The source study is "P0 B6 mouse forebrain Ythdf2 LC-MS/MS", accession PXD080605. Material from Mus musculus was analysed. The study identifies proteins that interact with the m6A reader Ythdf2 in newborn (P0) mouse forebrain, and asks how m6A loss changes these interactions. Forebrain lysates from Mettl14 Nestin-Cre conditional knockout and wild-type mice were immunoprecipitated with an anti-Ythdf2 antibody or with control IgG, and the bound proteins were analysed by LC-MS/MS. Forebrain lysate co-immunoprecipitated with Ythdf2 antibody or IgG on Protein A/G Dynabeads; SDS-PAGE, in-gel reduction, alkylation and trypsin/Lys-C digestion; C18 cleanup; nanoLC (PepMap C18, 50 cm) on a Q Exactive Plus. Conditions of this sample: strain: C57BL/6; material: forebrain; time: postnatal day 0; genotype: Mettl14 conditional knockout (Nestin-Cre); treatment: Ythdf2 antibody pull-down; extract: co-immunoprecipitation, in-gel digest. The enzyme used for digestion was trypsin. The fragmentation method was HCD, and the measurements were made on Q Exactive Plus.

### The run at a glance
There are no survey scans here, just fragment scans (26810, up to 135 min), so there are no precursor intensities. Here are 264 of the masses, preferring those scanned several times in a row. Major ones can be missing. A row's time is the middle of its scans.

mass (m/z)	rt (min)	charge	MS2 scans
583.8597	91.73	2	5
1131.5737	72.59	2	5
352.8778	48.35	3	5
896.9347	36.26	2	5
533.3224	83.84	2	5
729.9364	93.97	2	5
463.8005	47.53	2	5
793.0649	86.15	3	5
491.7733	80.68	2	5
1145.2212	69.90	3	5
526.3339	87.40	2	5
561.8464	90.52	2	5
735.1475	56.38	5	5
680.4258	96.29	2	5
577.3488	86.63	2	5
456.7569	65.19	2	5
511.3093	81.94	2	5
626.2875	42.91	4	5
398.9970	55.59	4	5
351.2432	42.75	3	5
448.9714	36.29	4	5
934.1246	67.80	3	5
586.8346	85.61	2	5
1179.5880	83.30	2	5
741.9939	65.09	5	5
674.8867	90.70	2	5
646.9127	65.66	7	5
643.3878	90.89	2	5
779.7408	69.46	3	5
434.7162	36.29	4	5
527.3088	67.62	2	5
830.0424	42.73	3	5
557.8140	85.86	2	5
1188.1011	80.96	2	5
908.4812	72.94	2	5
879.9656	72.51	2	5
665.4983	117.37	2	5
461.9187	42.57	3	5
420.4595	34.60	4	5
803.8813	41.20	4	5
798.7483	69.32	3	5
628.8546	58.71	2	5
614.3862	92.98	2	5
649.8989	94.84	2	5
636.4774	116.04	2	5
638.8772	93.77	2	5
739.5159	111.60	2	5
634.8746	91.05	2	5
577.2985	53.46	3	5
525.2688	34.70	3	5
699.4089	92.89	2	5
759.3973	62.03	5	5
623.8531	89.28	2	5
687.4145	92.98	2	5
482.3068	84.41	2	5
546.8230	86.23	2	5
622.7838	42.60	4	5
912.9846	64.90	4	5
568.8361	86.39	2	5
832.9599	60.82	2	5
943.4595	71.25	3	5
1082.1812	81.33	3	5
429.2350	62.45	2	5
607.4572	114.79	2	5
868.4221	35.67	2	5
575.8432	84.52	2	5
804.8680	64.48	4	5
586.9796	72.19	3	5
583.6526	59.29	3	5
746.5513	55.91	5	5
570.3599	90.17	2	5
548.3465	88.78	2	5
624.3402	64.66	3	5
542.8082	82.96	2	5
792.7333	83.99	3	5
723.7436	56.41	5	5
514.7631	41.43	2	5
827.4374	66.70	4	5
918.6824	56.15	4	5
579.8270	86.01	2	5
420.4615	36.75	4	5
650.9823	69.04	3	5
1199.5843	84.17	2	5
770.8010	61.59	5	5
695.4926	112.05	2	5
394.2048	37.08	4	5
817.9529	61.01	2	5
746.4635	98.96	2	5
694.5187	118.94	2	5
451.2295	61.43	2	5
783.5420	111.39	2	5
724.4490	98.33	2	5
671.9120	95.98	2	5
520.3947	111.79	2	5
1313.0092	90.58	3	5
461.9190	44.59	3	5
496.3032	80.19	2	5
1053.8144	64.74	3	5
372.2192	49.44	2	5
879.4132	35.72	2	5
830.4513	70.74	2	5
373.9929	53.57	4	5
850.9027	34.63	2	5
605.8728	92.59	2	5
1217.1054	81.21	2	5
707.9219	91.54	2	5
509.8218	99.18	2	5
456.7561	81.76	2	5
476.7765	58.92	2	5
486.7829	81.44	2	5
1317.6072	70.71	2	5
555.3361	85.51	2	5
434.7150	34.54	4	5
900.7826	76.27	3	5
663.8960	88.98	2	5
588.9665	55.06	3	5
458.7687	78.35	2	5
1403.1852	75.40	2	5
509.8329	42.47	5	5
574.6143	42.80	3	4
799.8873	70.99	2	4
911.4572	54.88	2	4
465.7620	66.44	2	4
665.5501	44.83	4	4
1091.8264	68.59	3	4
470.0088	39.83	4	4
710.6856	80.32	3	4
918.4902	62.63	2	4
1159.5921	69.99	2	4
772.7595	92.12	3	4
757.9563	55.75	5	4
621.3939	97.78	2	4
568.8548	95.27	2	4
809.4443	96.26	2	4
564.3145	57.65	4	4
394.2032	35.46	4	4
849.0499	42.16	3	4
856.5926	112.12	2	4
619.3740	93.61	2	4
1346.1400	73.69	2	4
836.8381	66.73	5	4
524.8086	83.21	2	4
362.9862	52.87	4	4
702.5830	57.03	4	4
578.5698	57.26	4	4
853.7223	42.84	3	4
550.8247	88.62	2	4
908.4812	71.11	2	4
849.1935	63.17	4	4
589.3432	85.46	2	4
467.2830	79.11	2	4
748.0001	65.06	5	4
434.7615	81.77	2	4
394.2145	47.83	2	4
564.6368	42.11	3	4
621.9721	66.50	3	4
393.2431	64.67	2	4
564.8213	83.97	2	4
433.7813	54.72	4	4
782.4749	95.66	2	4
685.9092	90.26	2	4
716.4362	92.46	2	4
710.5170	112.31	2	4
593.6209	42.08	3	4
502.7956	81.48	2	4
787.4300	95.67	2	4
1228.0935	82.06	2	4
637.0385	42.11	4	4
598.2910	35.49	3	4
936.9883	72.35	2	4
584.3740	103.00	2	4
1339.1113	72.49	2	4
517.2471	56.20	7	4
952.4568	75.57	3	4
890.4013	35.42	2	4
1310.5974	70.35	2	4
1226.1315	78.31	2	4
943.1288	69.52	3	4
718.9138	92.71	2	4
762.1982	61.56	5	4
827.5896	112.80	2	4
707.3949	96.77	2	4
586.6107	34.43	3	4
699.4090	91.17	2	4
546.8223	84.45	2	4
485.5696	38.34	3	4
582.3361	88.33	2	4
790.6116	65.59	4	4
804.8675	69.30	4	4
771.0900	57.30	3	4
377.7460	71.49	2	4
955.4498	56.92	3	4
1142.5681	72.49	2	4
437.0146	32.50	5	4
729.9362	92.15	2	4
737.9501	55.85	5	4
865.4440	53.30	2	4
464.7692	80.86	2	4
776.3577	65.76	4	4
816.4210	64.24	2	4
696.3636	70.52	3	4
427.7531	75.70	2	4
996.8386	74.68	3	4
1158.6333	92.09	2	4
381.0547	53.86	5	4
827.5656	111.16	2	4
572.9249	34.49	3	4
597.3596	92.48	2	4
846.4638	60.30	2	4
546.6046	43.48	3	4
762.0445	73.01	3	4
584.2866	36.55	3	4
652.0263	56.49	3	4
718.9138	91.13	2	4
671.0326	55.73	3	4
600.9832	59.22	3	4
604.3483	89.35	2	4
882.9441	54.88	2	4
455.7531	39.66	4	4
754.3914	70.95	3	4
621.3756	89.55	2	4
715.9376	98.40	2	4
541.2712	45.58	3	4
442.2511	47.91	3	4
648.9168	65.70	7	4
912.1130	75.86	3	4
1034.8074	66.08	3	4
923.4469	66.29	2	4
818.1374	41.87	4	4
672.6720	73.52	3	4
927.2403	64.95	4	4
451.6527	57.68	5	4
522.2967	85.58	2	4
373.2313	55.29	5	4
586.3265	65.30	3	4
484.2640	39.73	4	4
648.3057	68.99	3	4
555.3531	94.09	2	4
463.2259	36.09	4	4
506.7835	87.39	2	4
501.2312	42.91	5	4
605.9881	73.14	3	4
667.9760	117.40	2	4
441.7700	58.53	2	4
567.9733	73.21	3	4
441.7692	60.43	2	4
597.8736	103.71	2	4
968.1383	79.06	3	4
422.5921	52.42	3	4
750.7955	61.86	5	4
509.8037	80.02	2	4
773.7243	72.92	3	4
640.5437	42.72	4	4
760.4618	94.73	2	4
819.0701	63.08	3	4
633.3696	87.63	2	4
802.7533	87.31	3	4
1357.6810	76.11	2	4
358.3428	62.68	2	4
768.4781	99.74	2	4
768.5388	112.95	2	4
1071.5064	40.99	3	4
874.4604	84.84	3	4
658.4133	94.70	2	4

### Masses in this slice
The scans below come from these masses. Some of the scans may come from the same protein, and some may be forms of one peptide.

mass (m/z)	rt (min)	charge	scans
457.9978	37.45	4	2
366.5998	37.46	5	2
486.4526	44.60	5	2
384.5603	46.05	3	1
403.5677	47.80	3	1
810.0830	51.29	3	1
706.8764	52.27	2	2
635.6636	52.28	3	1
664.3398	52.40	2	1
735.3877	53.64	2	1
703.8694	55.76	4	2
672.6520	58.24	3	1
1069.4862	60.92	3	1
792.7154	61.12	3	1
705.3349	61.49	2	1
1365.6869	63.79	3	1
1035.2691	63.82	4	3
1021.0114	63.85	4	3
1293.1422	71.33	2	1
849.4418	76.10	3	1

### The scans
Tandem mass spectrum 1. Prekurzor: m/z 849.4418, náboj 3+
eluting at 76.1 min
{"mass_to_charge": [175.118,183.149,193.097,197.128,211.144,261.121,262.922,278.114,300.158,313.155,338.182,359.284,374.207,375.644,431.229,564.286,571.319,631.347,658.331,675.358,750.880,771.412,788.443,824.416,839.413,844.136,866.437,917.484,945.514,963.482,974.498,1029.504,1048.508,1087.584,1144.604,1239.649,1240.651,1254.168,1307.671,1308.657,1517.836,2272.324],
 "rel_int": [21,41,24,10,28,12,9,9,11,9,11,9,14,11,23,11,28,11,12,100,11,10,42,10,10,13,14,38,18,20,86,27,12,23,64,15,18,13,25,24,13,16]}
Matched peaks:
  175.12 y1
  675.36 y6
  338.18 y6++
  788.44 y7
  917.48 y8
  974.50 y9
  1087.58 y10
  1144.60 y11
  1307.67 y12
  1517.84 y14
  278.11 b2
  866.44 b7
  1029.50 b8
  1239.65 b10
  658.33 y6-NH3
  771.41 y7-NH3
  564.29 y11-NH3++
  193.10 a1
  183.15 int(PL-CO)
  211.14 int(PL)
  261.12 int(PY)
  374.21 int(PYL)
  431.23 int(PLYG)
  1240.65 b10 13C
Call: (cam)-YGKSPYLYPLYGLGELPQGFAR
Confidence: favoured, 65%
Source protein: Rab GDP dissociation inhibitor alpha (Gdi1, P50396) (or a close relative), if the peptide is right

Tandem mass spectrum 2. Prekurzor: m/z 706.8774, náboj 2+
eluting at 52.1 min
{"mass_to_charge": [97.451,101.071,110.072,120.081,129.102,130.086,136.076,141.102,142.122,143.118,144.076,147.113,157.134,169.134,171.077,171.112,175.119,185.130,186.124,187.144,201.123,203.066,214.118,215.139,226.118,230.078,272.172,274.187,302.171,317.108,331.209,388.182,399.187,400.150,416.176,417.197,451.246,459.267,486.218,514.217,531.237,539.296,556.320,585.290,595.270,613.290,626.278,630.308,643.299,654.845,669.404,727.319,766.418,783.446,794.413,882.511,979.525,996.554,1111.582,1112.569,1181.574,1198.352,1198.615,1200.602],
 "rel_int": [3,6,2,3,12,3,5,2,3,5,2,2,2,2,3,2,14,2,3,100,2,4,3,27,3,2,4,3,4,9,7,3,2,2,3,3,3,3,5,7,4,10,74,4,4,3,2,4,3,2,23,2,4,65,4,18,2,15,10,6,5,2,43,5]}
Matched peaks:
  175.12 y1
  274.19 y2
  331.21 y3
  459.27 y4
  556.32 y5
  669.40 y6
  783.45 y7
  882.51 y8
  996.55 y9
  1111.58 y10
  1198.62 y11
  215.14 b2
  302.17 b3
  417.20 b4
  531.24 b5
  630.31 b6
  539.30 y5-NH3
  766.42 y7-NH3
  979.53 y9-NH3
  399.19 b4-H2O
  514.22 b5-NH3
  727.32 b7-NH3
  187.14 a2
  186.12 int(NV-CO)
  201.12 int(LS)
  203.07 int(SD)
  214.12 int(NV)
  226.12 int(PQ)
  230.08 int(DN)
  317.11 int(SDN)
  416.18 int(SDNV)
  101.07 immonium Q
Call: TLSDNVNLPQGVR
Confidence: secure, 99%
Source protein: Serine/threonine-protein kinase DCLK1 (Dclk1, Q9JLM8)

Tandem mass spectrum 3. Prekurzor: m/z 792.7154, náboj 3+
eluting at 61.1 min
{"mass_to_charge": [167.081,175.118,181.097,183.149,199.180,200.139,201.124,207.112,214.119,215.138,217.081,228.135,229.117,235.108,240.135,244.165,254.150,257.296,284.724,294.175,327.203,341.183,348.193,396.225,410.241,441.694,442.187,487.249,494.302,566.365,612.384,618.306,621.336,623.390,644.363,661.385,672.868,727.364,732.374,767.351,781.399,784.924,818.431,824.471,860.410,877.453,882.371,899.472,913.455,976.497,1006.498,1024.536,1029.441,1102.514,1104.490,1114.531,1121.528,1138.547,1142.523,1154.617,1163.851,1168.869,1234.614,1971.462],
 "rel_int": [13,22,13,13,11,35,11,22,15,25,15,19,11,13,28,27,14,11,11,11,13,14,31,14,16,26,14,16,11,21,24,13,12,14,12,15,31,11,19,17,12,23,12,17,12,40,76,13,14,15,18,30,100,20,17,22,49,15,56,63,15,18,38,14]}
Matched peaks:
  661.39 y5
  877.45 y7
  1006.50 y8
  1121.53 y9
  1234.61 y10
  767.35 b5
  882.37 b6
  441.69 b6++
  1029.44 b7
  1142.52 b8
  644.36 y5-NH3
  1104.49 y9-NH3
  1114.53 a8
Call: (cam)-FRYQDDFLLDESEC(cam)RVVK
Confidence: outside chance, 25%
Other candidates: FRYQD(cam)DFLLDESEC(cam)RVVK - outside chance, 10%
Same sequence; the site is what is uncertain.
Source protein: Serine/threonine-protein kinase DCLK1 (Dclk1, Q9JLM8), if the peptide is right

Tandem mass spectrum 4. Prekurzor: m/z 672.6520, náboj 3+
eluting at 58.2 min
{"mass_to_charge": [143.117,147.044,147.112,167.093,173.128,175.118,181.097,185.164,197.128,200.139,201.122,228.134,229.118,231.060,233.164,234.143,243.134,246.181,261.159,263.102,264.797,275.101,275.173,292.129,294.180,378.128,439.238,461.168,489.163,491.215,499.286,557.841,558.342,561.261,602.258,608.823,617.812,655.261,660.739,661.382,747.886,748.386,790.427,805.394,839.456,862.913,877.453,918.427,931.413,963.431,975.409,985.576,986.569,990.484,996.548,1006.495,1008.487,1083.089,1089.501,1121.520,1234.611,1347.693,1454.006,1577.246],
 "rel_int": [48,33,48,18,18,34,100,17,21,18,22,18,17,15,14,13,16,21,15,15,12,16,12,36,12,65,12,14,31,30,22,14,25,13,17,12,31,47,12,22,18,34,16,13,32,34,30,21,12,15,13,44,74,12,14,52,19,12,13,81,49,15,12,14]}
Matched peaks:
  147.11 y1
  246.18 y2
  173.13 y3++
  661.38 y5
  790.43 y6
  877.45 y7
  439.24 y7++
  1006.50 y8
  1121.52 y9
  561.26 y9++
  1234.61 y10
  617.81 y10++
  1347.69 y11
  747.89 y12++
  805.39 y13++
  862.91 y14++
  292.13 b2
  918.43 y15-NH3++
  275.10 b2-NH3
  378.13 int(DDF)
  491.22 int(DDFL)
Call: YQDDFLLDESEC(cam)RVVK
Confidence: secure, 99%
Source protein: Serine/threonine-protein kinase DCLK1 (Dclk1, Q9JLM8)

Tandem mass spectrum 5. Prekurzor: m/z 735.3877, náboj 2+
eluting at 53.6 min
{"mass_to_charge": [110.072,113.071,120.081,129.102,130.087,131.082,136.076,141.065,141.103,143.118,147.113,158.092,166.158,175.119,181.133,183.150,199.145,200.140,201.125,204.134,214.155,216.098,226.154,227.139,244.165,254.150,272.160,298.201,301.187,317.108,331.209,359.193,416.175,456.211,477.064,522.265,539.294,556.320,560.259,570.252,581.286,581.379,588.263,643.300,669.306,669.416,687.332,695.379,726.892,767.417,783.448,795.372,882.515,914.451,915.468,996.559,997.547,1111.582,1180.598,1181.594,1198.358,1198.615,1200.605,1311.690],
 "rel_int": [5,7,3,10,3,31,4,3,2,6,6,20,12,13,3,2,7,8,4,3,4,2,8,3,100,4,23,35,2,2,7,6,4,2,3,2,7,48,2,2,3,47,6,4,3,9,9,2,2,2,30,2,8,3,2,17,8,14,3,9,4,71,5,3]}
Relative to scan 2, this peptide measures about 57.02 Da heavier. Recurring here: scan 2's y1, y3, y5, y7, y8, y9, y10 and y11. Moved by the same mass: scan 2's b2 to 272.16, b3 to 359.19, b5 to 588.26, b6 to 687.33.
Matched peaks:
  175.12 y1
  331.21 y3
  556.32 y5
  783.45 y7
  882.52 y8
  996.56 y9
  1111.58 y10
  1198.62 y11
  1311.69 y12
  272.16 b2
  359.19 b3
  588.26 b5
  687.33 b6
  914.45 b8
  158.09 y1-NH3
  539.29 y5-NH3
  1180.60 y11-H2O
  1181.59 y11-NH3
  254.15 b2-H2O
  456.21 b4-H2O
  570.25 b5-H2O
  131.08 a1
  244.17 a2
  201.13 int(LS)
  317.11 int(SDN)
  416.18 int(SDNV)
Call: (cam)-TLSDNVNLPQGVR
Confidence: favoured, 75%
Source protein: Serine/threonine-protein kinase DCLK1 (Dclk1, Q9JLM8), if the peptide is right

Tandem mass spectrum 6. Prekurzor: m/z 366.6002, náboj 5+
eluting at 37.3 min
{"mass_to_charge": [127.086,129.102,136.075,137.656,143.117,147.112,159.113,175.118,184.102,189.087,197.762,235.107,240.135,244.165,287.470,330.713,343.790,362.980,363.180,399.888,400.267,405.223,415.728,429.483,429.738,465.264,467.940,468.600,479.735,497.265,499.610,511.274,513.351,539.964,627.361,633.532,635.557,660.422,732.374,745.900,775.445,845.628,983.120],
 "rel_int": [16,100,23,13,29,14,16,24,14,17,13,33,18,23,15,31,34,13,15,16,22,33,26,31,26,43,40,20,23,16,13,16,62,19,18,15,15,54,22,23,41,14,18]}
Matched peaks:
  147.11 y1
  244.17 y2
  400.27 y3
  513.35 y4
  660.42 y5
  330.71 y5++
  775.45 y6
  467.94 y11+++
  539.96 y13+++
  343.79 y14^5
  129.10 y1-H2O
Call: GGPSEVRENKDFIRPK
Confidence: secure, 99%
Source protein: Serine/threonine-protein kinase DCLK1 (Dclk1, Q9JLM8)

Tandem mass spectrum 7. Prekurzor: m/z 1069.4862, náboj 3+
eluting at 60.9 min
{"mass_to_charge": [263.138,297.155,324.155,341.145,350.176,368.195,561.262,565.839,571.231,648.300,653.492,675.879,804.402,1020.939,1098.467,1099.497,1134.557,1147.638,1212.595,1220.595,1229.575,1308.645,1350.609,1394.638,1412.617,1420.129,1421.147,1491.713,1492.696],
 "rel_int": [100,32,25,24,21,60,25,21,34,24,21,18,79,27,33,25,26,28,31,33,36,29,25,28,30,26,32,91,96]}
Matched peaks:
  263.14 y2
  350.18 y3
  561.26 y5
  648.30 y6
  804.40 y7
  1220.60 y11
  1394.64 y13
  1491.71 y14
  1420.13 y26++
  297.16 b3
  368.20 b4
  1134.56 b11
  1350.61 b13
  324.16 int(PPE)
Call: AQPAPPELNSESEDYSPSSSETVRSPNSPF
Confidence: probable, 90%
Source protein: Serine/threonine-protein kinase DCLK1 (Dclk1, Q9JLM8)

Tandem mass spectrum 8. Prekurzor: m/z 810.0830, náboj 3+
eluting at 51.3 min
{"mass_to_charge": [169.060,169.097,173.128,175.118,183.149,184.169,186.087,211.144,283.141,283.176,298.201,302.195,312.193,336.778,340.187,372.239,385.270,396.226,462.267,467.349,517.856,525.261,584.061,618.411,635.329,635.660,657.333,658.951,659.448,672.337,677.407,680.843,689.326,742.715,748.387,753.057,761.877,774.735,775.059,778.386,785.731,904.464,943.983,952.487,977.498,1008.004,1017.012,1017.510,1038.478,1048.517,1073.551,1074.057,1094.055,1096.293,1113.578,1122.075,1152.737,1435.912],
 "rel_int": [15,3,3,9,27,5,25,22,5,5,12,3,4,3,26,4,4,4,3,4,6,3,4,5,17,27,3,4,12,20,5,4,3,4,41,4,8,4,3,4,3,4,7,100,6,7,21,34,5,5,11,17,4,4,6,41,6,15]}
Matched peaks:
  175.12 y1
  462.27 y4
  761.88 y13++
  952.49 y16++
  1017.01 y17++
  1073.55 y18++
  1122.08 y19++
  748.39 y19+++
  186.09 b2
  283.14 b3
  396.23 b4
  525.26 b5
  943.98 y16-NH3++
  1008.00 y17-H2O++
  1113.58 y19-NH3++
  169.06 b2-NH3
  183.15 int(PL-CO)
  211.14 int(PL)
  283.18 int(PK(cam))
  340.19 int(PLE)
  1017.51 y17++ 13C
  1074.06 y18++ 13C
Call: GQPLEPK(cam)VYTMGPPREELSSR
Confidence: outside chance, 10%
Other candidates: GQPLEPKVYTM(cam)GPPREELSSR - outside chance, 10%; GQPLEPKVYTMGPPRE(cam)ELSSR - outside chance, 10%; GQPLEPKVYTMGPPREE(cam)LSSR - outside chance, 10%
Same sequence; the site is what is uncertain.

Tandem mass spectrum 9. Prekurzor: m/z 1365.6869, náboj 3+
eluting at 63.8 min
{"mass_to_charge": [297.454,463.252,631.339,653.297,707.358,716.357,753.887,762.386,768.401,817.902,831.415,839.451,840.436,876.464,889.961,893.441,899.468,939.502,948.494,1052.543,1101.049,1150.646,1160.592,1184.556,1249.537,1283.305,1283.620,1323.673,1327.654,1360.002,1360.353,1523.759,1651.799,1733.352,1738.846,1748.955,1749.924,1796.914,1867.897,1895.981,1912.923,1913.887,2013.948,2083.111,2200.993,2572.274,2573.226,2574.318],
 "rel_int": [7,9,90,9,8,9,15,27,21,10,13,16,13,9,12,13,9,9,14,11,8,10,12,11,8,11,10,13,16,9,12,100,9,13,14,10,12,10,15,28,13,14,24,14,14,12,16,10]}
Matched peaks:
  463.25 y4
  631.34 y6
  768.40 y7
  839.45 y8
  1052.54 y10
  1327.65 y12
  1651.80 y15
  1738.85 y16
  1912.92 y18
  2013.95 y19
  1160.59 b11
  1323.67 b12
  1523.76 b14
  762.39 b14++
  1796.91 b17
  1895.98 b18
  948.49 b18++
  2572.27 b25
  817.90 y15-NH3++
  753.89 b14-NH3++
  840.44 b16-H2O++
  889.96 b17-H2O++
  939.50 b18-H2O++
  1360.00 precursor-NH3+++
Call: TFPSVRQSSGLYSLSSVVSVTSSSQPVTC(pam)NVAHPATNTK
Confidence: uncertain, 40%

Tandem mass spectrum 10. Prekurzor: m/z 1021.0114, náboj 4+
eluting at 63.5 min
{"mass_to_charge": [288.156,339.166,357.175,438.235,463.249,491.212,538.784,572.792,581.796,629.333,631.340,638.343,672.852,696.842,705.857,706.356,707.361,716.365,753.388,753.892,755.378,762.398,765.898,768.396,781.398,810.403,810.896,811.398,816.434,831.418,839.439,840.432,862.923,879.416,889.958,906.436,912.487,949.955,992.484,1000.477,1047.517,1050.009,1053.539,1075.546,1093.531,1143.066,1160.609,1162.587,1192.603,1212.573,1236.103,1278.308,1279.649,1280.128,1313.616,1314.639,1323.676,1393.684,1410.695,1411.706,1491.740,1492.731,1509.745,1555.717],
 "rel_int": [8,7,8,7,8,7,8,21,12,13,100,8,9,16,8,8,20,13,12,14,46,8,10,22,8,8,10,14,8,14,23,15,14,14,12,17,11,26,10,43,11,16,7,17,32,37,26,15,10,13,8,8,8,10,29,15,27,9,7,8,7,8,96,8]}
Matched peaks:
  463.25 y4
  631.34 y6
  768.40 y7
  839.44 y8
  1212.57 y11
  1313.62 y12
  1509.75 y14
  755.38 y14++
  862.92 y16++
  906.44 y17++
  949.96 y18++
  1000.48 y19++
  1050.01 y20++
  1093.53 y21++
  1143.07 y22++
  1192.60 y23++
  1236.10 y24++
  1279.65 y25++
  1278.31 y37+++
  816.43 b7
  1047.52 b10
  1160.61 b11
  1323.68 b12
  1410.70 b13
  705.86 b13++
  762.40 b14++
  1491.74 y14-H2O
  1492.73 y14-NH3
  810.40 y15-H2O++
  810.90 y15-NH3++
  1393.68 b13-NH3
  696.84 b13-H2O++
  753.39 b14-H2O++
  753.89 b14-NH3++
  840.43 b16-H2O++
  889.96 b17-H2O++
  288.16 int(SLS)
  706.36 b13++ 13C
  811.40 y15-NH3++ 13C
  1411.71 b13 13C
Call: TFPSVRQSSGLYSLSSVVSVTSSSQPVTC(cam)NVAHPATNTK
Confidence: secure, 99%

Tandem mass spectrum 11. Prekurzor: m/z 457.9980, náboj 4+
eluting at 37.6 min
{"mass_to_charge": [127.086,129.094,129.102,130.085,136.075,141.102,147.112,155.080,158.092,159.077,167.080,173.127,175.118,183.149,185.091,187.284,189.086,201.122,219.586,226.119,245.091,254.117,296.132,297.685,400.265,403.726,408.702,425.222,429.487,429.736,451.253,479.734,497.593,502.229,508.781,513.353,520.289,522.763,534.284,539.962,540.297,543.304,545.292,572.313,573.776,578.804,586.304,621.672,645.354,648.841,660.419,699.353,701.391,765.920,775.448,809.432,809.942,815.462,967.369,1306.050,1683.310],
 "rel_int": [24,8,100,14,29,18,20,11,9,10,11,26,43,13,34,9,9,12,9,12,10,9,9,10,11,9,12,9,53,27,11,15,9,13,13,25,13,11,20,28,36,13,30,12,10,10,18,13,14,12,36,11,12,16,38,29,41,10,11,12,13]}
The same neutral mass as scan 6, in a different charge state and at about the same time. Recurring here: that scan's y1, y3, y4, y5, y6 and y13+++.
Matched peaks:
  147.11 y1
  400.27 y3
  513.35 y4
  660.42 y5
  775.45 y6
  701.39 y11++
  765.92 y12++
  809.43 y13++
  539.96 y13+++
  572.31 y14+++
  429.49 y14++++
  129.10 y1-H2O
  130.09 y1-NH3
  429.74 y14++++ 13C
  540.30 y13+++ 13C
Call: GGPSEVRENKDFIRPK
Confidence: secure, 99%
Source protein: Serine/threonine-protein kinase DCLK1 (Dclk1, Q9JLM8)

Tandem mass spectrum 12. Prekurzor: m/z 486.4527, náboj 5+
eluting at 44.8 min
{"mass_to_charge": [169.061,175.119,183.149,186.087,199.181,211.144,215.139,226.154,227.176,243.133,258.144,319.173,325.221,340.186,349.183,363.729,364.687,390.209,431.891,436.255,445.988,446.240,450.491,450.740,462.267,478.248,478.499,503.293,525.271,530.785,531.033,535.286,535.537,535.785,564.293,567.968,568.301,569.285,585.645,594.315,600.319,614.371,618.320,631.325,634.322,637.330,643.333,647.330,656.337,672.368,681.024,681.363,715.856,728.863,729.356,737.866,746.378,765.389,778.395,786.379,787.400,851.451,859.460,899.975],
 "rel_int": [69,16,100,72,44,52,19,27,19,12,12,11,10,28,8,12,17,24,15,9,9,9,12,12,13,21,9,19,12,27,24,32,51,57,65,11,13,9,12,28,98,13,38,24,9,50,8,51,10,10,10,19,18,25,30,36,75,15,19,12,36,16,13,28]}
Matched peaks:
  175.12 y1
  349.18 y3
  462.27 y4
  535.79 y9++
  564.29 y10++
  186.09 b2
  525.27 b5
  478.25 y8-H2O++
  169.06 b2-NH3
  325.22 int(PKV)
  340.19 int(PLE)
Call: GQPLEPKVYTM(cam)GPPREELSSR
Confidence: outside chance, 15%
Other candidates: GQPLEPK(cam)VYTMGPPREELSSR - outside chance, 10%; GQPLE(cam)PKVYTMGPPREELSSR - outside chance, 10%
Same sequence; the site is what is uncertain.

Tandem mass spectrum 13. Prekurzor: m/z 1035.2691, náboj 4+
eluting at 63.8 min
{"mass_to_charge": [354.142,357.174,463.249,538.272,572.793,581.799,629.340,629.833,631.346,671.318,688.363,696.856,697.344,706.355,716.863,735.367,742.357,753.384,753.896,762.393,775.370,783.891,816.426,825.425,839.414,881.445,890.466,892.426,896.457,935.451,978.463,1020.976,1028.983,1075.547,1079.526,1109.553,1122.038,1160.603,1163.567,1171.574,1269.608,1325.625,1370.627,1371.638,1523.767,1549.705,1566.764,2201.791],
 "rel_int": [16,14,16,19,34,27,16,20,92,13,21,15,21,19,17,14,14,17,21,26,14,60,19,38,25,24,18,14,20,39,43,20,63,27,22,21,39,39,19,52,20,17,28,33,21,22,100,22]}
Matched peaks:
  463.25 y4
  631.35 y6
  825.43 y7
  896.46 y8
  1109.55 y10
  1269.61 y11
  1370.63 y12
  735.37 y13++
  1566.76 y14
  783.89 y14++
  978.46 y18++
  1028.98 y19++
  1122.04 y21++
  1171.57 y22++
  816.43 b7
  1160.60 b11
  1523.77 b14
  762.39 b14++
  775.37 y14-NH3++
  839.41 y15-NH3++
  696.86 b13-H2O++
  697.34 b13-NH3++
  753.38 b14-H2O++
  753.90 b14-NH3++
  890.47 b17-NH3++
  671.32 int(PVTC(cam)NV)
  1371.64 y12 13C
Call: TFPSVRQSSGLYSLSSVVSVTSSSQPVTC(cam)NVAH(cam)PATNTK
Confidence: uncertain, 40%

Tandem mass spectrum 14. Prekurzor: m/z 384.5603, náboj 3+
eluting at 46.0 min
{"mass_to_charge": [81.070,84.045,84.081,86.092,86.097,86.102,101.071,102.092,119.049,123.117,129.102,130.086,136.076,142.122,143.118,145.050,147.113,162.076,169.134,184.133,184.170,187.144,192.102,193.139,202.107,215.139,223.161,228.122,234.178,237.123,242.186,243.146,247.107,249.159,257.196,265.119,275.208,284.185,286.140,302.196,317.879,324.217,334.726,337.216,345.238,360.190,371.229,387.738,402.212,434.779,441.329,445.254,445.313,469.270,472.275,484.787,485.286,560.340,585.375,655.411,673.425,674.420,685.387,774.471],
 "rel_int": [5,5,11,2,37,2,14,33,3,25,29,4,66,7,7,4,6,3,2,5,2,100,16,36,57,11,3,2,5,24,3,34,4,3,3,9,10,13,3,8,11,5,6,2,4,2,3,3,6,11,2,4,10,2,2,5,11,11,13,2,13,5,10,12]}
Matched peaks:
  147.11 y1
  275.21 y2
  445.31 y4
  223.16 y4++
  560.34 y5
  673.43 y6
  337.22 y6++
  774.47 y7
  387.74 y7++
  469.27 y8++
  215.14 b2
  129.10 y1-H2O
  130.09 y1-NH3
  257.20 y2-H2O
  655.41 y6-H2O
  360.19 b3-H2O
  187.14 a2
  286.14 int(IDG)
  84.08 immonium K-NH3
  86.10 immonium L/I
  136.08 immonium Y
Call: TIYTIDGLKK
Confidence: secure, 99%
Source protein: Serine/threonine-protein kinase DCLK1 (Dclk1, Q9JLM8)

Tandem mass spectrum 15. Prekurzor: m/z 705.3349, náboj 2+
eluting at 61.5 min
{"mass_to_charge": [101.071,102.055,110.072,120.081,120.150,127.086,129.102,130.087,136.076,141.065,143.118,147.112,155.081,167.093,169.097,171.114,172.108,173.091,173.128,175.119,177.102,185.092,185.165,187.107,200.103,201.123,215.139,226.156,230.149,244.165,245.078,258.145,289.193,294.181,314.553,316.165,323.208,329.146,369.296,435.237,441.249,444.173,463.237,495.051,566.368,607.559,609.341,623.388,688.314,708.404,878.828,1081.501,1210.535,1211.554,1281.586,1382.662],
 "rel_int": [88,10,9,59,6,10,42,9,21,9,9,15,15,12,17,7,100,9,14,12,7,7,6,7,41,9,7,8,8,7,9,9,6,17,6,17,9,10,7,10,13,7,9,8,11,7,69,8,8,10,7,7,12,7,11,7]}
Matched peaks:
  147.11 y1
  294.18 y2
  441.25 y3
  609.34 y5
  708.40 y6
  1281.59 y11
  200.10 b2
  329.15 b3
  444.17 b4
  129.10 y1-H2O
  130.09 y1-NH3
  101.07 a1
  172.11 a2
  169.10 int(PA)
  245.08 int(ED)
  316.17 int(PAF)
  463.24 int(PAFF)
  102.06 immonium E
  120.08 immonium F
Call: (cam)-AAEDEEVPAFFK
Confidence: probable, 85%
Source protein: Dihydropyrimidinase-related protein 2 (Dpysl2, A0AAQ4VMY7)

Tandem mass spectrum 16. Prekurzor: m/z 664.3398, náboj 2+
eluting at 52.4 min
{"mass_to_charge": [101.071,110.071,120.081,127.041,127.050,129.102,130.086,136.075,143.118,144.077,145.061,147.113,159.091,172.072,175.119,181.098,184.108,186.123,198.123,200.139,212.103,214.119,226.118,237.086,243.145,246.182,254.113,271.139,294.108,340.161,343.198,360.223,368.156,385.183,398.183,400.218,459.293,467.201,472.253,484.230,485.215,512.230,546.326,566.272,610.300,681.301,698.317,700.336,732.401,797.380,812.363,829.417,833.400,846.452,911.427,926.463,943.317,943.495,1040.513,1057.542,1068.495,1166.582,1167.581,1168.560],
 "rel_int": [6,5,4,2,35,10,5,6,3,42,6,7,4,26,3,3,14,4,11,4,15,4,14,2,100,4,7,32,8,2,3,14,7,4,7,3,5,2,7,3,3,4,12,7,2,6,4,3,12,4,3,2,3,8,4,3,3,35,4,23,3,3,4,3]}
Matched peaks:
  147.11 y1
  246.18 y2
  360.22 y3
  459.29 y4
  546.33 y5
  732.40 y6
  846.45 y7
  943.50 y8
  472.25 y8++
  1057.54 y9
  172.07 b1
  271.14 b2
  385.18 b3
  129.10 y1-H2O
  130.09 y1-NH3
  343.20 y3-NH3
  829.42 y7-NH3
  926.46 y8-NH3
  1040.51 y9-NH3
  254.11 b2-NH3
  368.16 b3-NH3
  144.08 a1
  243.15 a2
  184.11 int(NP-CO)
  186.12 int(VN-CO)
  212.10 int(NP)
  214.12 int(VN)
  398.18 int(PNW)
  400.22 int(SVNV)
  485.22 int(PNWS)
  159.09 immonium W
Call: (cam)-NVNPNWSVNVK
Confidence: probable, 85%
Source protein: Serine/threonine-protein kinase DCLK1 (Dclk1, Q9JLM8) (or a close relative)

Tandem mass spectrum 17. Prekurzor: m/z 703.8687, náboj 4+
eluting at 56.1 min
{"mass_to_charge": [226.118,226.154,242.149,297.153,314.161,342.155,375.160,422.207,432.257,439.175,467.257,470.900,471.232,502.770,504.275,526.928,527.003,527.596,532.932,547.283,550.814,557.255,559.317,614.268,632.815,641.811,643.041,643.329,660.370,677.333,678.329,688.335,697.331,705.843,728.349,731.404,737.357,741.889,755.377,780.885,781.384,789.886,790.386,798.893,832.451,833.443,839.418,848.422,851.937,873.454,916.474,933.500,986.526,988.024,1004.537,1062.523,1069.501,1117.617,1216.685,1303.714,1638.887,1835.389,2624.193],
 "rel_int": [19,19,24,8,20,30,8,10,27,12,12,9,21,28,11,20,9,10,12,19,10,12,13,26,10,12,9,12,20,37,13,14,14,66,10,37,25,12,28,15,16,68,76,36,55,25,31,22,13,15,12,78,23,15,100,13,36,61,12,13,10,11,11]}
Matched peaks:
  432.26 y3
  547.28 y4
  660.37 y5
  731.40 y6
  832.45 y7
  933.50 y8
  467.26 y8++
  1004.54 y9
  502.77 y9++
  1117.62 y10
  559.32 y10++
  1216.69 y11
  1303.71 y12
  873.45 y26+++
  342.16 b2
  557.26 b4
  614.27 b5
  839.42 b7
  641.81 b12++
  677.33 b13++
  705.84 b14++
  470.90 b14+++
  755.38 b15++
  798.89 b16++
  532.93 b16+++
  848.42 b17++
  916.47 y8-NH3
  986.53 y9-H2O
  439.18 b3-NH3
  632.82 b12-H2O++
  697.33 b14-NH3++
  789.89 b16-H2O++
  790.39 b16-NH3++
  314.16 a2
  226.15 int(PK)
Call: (cam)-HFNTGPKPSSTAAGVSVIATTALDKER
Confidence: uncertain, 55%
Other candidates: H(cam)FNTGPKPSSTAAGVSVIATTALDKER - outside chance, 30%
Same sequence; the site is what is uncertain.
Source protein: Serine/threonine-protein kinase DCLK1 (Dclk1, Q9JLM8)

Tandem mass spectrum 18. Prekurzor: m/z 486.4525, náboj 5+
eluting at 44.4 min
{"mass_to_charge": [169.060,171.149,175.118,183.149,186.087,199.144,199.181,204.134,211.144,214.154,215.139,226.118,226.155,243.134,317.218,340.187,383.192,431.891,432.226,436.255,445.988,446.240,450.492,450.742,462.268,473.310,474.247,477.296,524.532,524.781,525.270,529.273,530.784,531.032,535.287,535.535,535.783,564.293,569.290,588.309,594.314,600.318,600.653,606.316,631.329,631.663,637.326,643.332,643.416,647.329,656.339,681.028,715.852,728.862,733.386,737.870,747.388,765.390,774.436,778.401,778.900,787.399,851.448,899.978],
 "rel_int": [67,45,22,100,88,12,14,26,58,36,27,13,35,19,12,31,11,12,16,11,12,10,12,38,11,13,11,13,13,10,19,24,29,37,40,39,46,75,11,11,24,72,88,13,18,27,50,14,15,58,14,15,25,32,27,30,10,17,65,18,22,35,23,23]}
Matched peaks:
  175.12 y1
  462.27 y4
  535.78 y9++
  564.29 y10++
  186.09 b2
  525.27 b5
  169.06 b2-NH3
  733.39 b7-NH3
Call: GQPLEPKVYTM(cam)GPPREELSSR
Confidence: outside chance, 20%
Other candidates: GQPLEPK(cam)VYTMGPPREELSSR - outside chance, 10%; GQPLE(cam)PKVYTMGPPREELSSR - outside chance, 5%
Same sequence; the site is what is uncertain.

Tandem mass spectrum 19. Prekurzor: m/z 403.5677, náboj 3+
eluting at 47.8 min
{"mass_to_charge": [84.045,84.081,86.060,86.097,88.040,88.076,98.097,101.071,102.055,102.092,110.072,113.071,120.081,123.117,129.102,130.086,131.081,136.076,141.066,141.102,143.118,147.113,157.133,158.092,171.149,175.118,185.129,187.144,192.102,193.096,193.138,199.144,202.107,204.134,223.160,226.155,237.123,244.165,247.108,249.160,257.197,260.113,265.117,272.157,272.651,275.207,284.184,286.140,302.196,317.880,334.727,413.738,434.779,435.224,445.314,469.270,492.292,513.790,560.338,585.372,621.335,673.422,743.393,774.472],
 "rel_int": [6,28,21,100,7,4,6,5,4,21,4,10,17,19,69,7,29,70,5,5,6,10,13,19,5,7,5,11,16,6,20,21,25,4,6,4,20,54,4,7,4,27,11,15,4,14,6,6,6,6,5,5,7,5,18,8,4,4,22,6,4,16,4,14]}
Against scan 14, this peptide measures about 57.02 Da heavier. Recurring here: scan 14's y1, y2, y4, y4++, y5, y6, y7 and y8++.
Matched peaks:
  147.11 y1
  275.21 y2
  445.31 y4
  223.16 y4++
  560.34 y5
  673.42 y6
  774.47 y7
  469.27 y8++
  435.22 b3
  129.10 y1-H2O
  130.09 y1-NH3
  257.20 y2-H2O
  131.08 a1
  244.17 a2
  237.12 int(YT-CO)
  247.11 int(YT-H2O)
  265.12 int(YT)
  286.14 int(IDG)
  84.08 immonium K-NH3
  86.10 immonium L/I
  88.04 immonium D
  136.08 immonium Y
Call: (cam)-TIYTIDGLKK
Confidence: favoured, 65%
Source protein: Serine/threonine-protein kinase DCLK1 (Dclk1, Q9JLM8), if the peptide is right

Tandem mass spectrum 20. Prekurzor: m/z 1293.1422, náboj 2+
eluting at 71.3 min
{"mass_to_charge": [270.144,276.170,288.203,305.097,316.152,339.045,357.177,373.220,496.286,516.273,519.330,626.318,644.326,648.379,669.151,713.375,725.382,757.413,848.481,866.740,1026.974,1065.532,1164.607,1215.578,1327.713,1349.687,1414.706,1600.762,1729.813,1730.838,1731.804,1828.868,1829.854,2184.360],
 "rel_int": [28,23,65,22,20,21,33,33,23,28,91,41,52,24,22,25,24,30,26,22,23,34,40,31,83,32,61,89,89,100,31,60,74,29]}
Matched peaks:
  519.33 y4
  648.38 y5
  848.48 y7
  1065.53 y9
  1164.61 y10
  1414.71 y12
  1600.76 y14
  1729.81 y15
  1828.87 y16
  516.27 b5
  644.33 b6
  757.41 b7
  270.14 b3-H2O
  626.32 b6-H2O
  276.17 int(FK)
  316.15 int(SLD)
  357.18 int(LDQ)
Call: ISSLDQLVEGESYVC(cam)GSIEPFKK
Confidence: secure, 99%
Source protein: Serine/threonine-protein kinase DCLK1 (Dclk1, Q9JLM8)

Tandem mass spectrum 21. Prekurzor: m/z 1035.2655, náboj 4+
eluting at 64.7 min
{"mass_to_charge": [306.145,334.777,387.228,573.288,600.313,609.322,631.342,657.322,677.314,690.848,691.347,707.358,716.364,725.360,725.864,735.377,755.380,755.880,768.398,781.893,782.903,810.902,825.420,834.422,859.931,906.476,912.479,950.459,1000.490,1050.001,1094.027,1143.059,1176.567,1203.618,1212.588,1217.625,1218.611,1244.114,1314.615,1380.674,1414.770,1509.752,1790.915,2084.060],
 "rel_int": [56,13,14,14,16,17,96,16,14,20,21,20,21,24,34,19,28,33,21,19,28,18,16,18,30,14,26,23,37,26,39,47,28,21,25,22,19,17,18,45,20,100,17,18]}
Matched peaks:
  631.34 y6
  768.40 y7
  1212.59 y11
  657.32 y12++
  1509.75 y14
  755.38 y14++
  1000.49 y19++
  1050.00 y20++
  1143.06 y22++
  306.15 b2
  1217.63 b11
  609.32 b11++
  1380.67 b12
  690.85 b12++
  834.42 b15++
  810.90 y15-NH3++
  600.31 b11-H2O++
  725.36 b13-H2O++
  725.86 b13-NH3++
  781.89 b14-H2O++
  825.42 b15-H2O++
  691.35 b12++ 13C
  755.88 y14++ 13C
Call: (cam)-TFPSVRQSSGLYSLSSVVSVTSSSQPVTC(cam)NVAHPATNTK
Confidence: outside chance, 30%

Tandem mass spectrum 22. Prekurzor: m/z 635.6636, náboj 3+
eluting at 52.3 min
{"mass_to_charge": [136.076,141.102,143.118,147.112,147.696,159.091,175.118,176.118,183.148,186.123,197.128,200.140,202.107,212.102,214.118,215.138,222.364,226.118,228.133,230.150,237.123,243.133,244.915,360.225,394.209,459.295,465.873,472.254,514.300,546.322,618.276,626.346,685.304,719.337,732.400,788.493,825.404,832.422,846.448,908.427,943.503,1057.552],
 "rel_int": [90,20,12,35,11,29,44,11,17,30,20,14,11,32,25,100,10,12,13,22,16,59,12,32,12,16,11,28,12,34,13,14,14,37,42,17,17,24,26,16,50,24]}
Against scan 16, the neutral mass is about 577.30 Da heavier. Recurring here: that scan's y3, y4, y5, y6, y7, y8, y8++ and y9.
Matched peaks:
  147.11 y1
  360.23 y3
  459.30 y4
  230.15 y4++
  546.32 y5
  732.40 y6
  846.45 y7
  943.50 y8
  472.25 y8++
  1057.55 y9
  243.13 b2
  215.14 a2
  186.12 int(NV-CO)
  212.10 int(NP)
  214.12 int(NV)
  136.08 immonium Y
  159.09 immonium W
Call: LEYTKNVNPNWSVNVK
Confidence: secure, 99%
Source protein: Serine/threonine-protein kinase DCLK1 (Dclk1, Q9JLM8)

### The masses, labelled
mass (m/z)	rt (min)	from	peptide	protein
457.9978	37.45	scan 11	GGPSEVRENKDFIRPK	Dclk1
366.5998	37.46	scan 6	GGPSEVRENKDFIRPK	Dclk1
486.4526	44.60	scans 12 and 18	GQPLEPKVYTM(cam)GPPREELSSR (only a guess)	-
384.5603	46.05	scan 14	TIYTIDGLKK	Dclk1
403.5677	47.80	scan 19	(cam)-TIYTIDGLKK (uncertain)	Dclk1, if the peptide is right
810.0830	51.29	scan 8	GQPLEPK(cam)VYTMGPPREELSSR (only a guess)	-
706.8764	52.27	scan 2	TLSDNVNLPQGVR	Dclk1
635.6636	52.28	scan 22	LEYTKNVNPNWSVNVK	Dclk1
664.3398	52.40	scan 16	(cam)-NVNPNWSVNVK	Dclk1 (or a close relative)
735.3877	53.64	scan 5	(cam)-TLSDNVNLPQGVR (uncertain)	Dclk1, if the peptide is right
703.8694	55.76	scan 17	(cam)-HFNTGPKPSSTAAGVSVIATTALDKER (site uncertain)	Dclk1
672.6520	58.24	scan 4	YQDDFLLDESEC(cam)RVVK	Dclk1
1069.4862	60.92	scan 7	AQPAPPELNSESEDYSPSSSETVRSPNSPF	Dclk1
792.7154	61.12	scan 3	(cam)-FRYQDDFLLDESEC(cam)RVVK (only a guess)	Dclk1, if the peptide is right
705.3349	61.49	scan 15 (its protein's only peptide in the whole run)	(cam)-AAEDEEVPAFFK	Dpysl2 (rests on one peptide)
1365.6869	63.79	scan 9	TFPSVRQSSGLYSLSSVVSVTSSSQPVTC(pam)NVAHPATNTK (only a guess)	-
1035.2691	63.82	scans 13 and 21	TFPSVRQSSGLYSLSSVVSVTSSSQPVTC(cam)NVAH(cam)PATNTK (only a guess)	-
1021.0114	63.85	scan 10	TFPSVRQSSGLYSLSSVVSVTSSSQPVTC(cam)NVAHPATNTK	-
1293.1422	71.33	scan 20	ISSLDQLVEGESYVC(cam)GSIEPFKK	Dclk1
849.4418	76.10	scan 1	(cam)-YGKSPYLYPLYGLGELPQGFAR (uncertain)	Gdi1 (or a close relative), if the peptide is right

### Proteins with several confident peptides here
- Scans 2, 4, 6, 7, 11, 14, 16, 17, 20 and 22: 9 peptides of Serine/threonine-protein kinase DCLK1 (Dclk1, Q9JLM8). These scans cover residues 94-155, 171-186, 265-280, 684-710 and 727-756 of its 756 residues. 1 of the peptides could also come from a close relative. Scans 3, 5 and 19 may belong here too.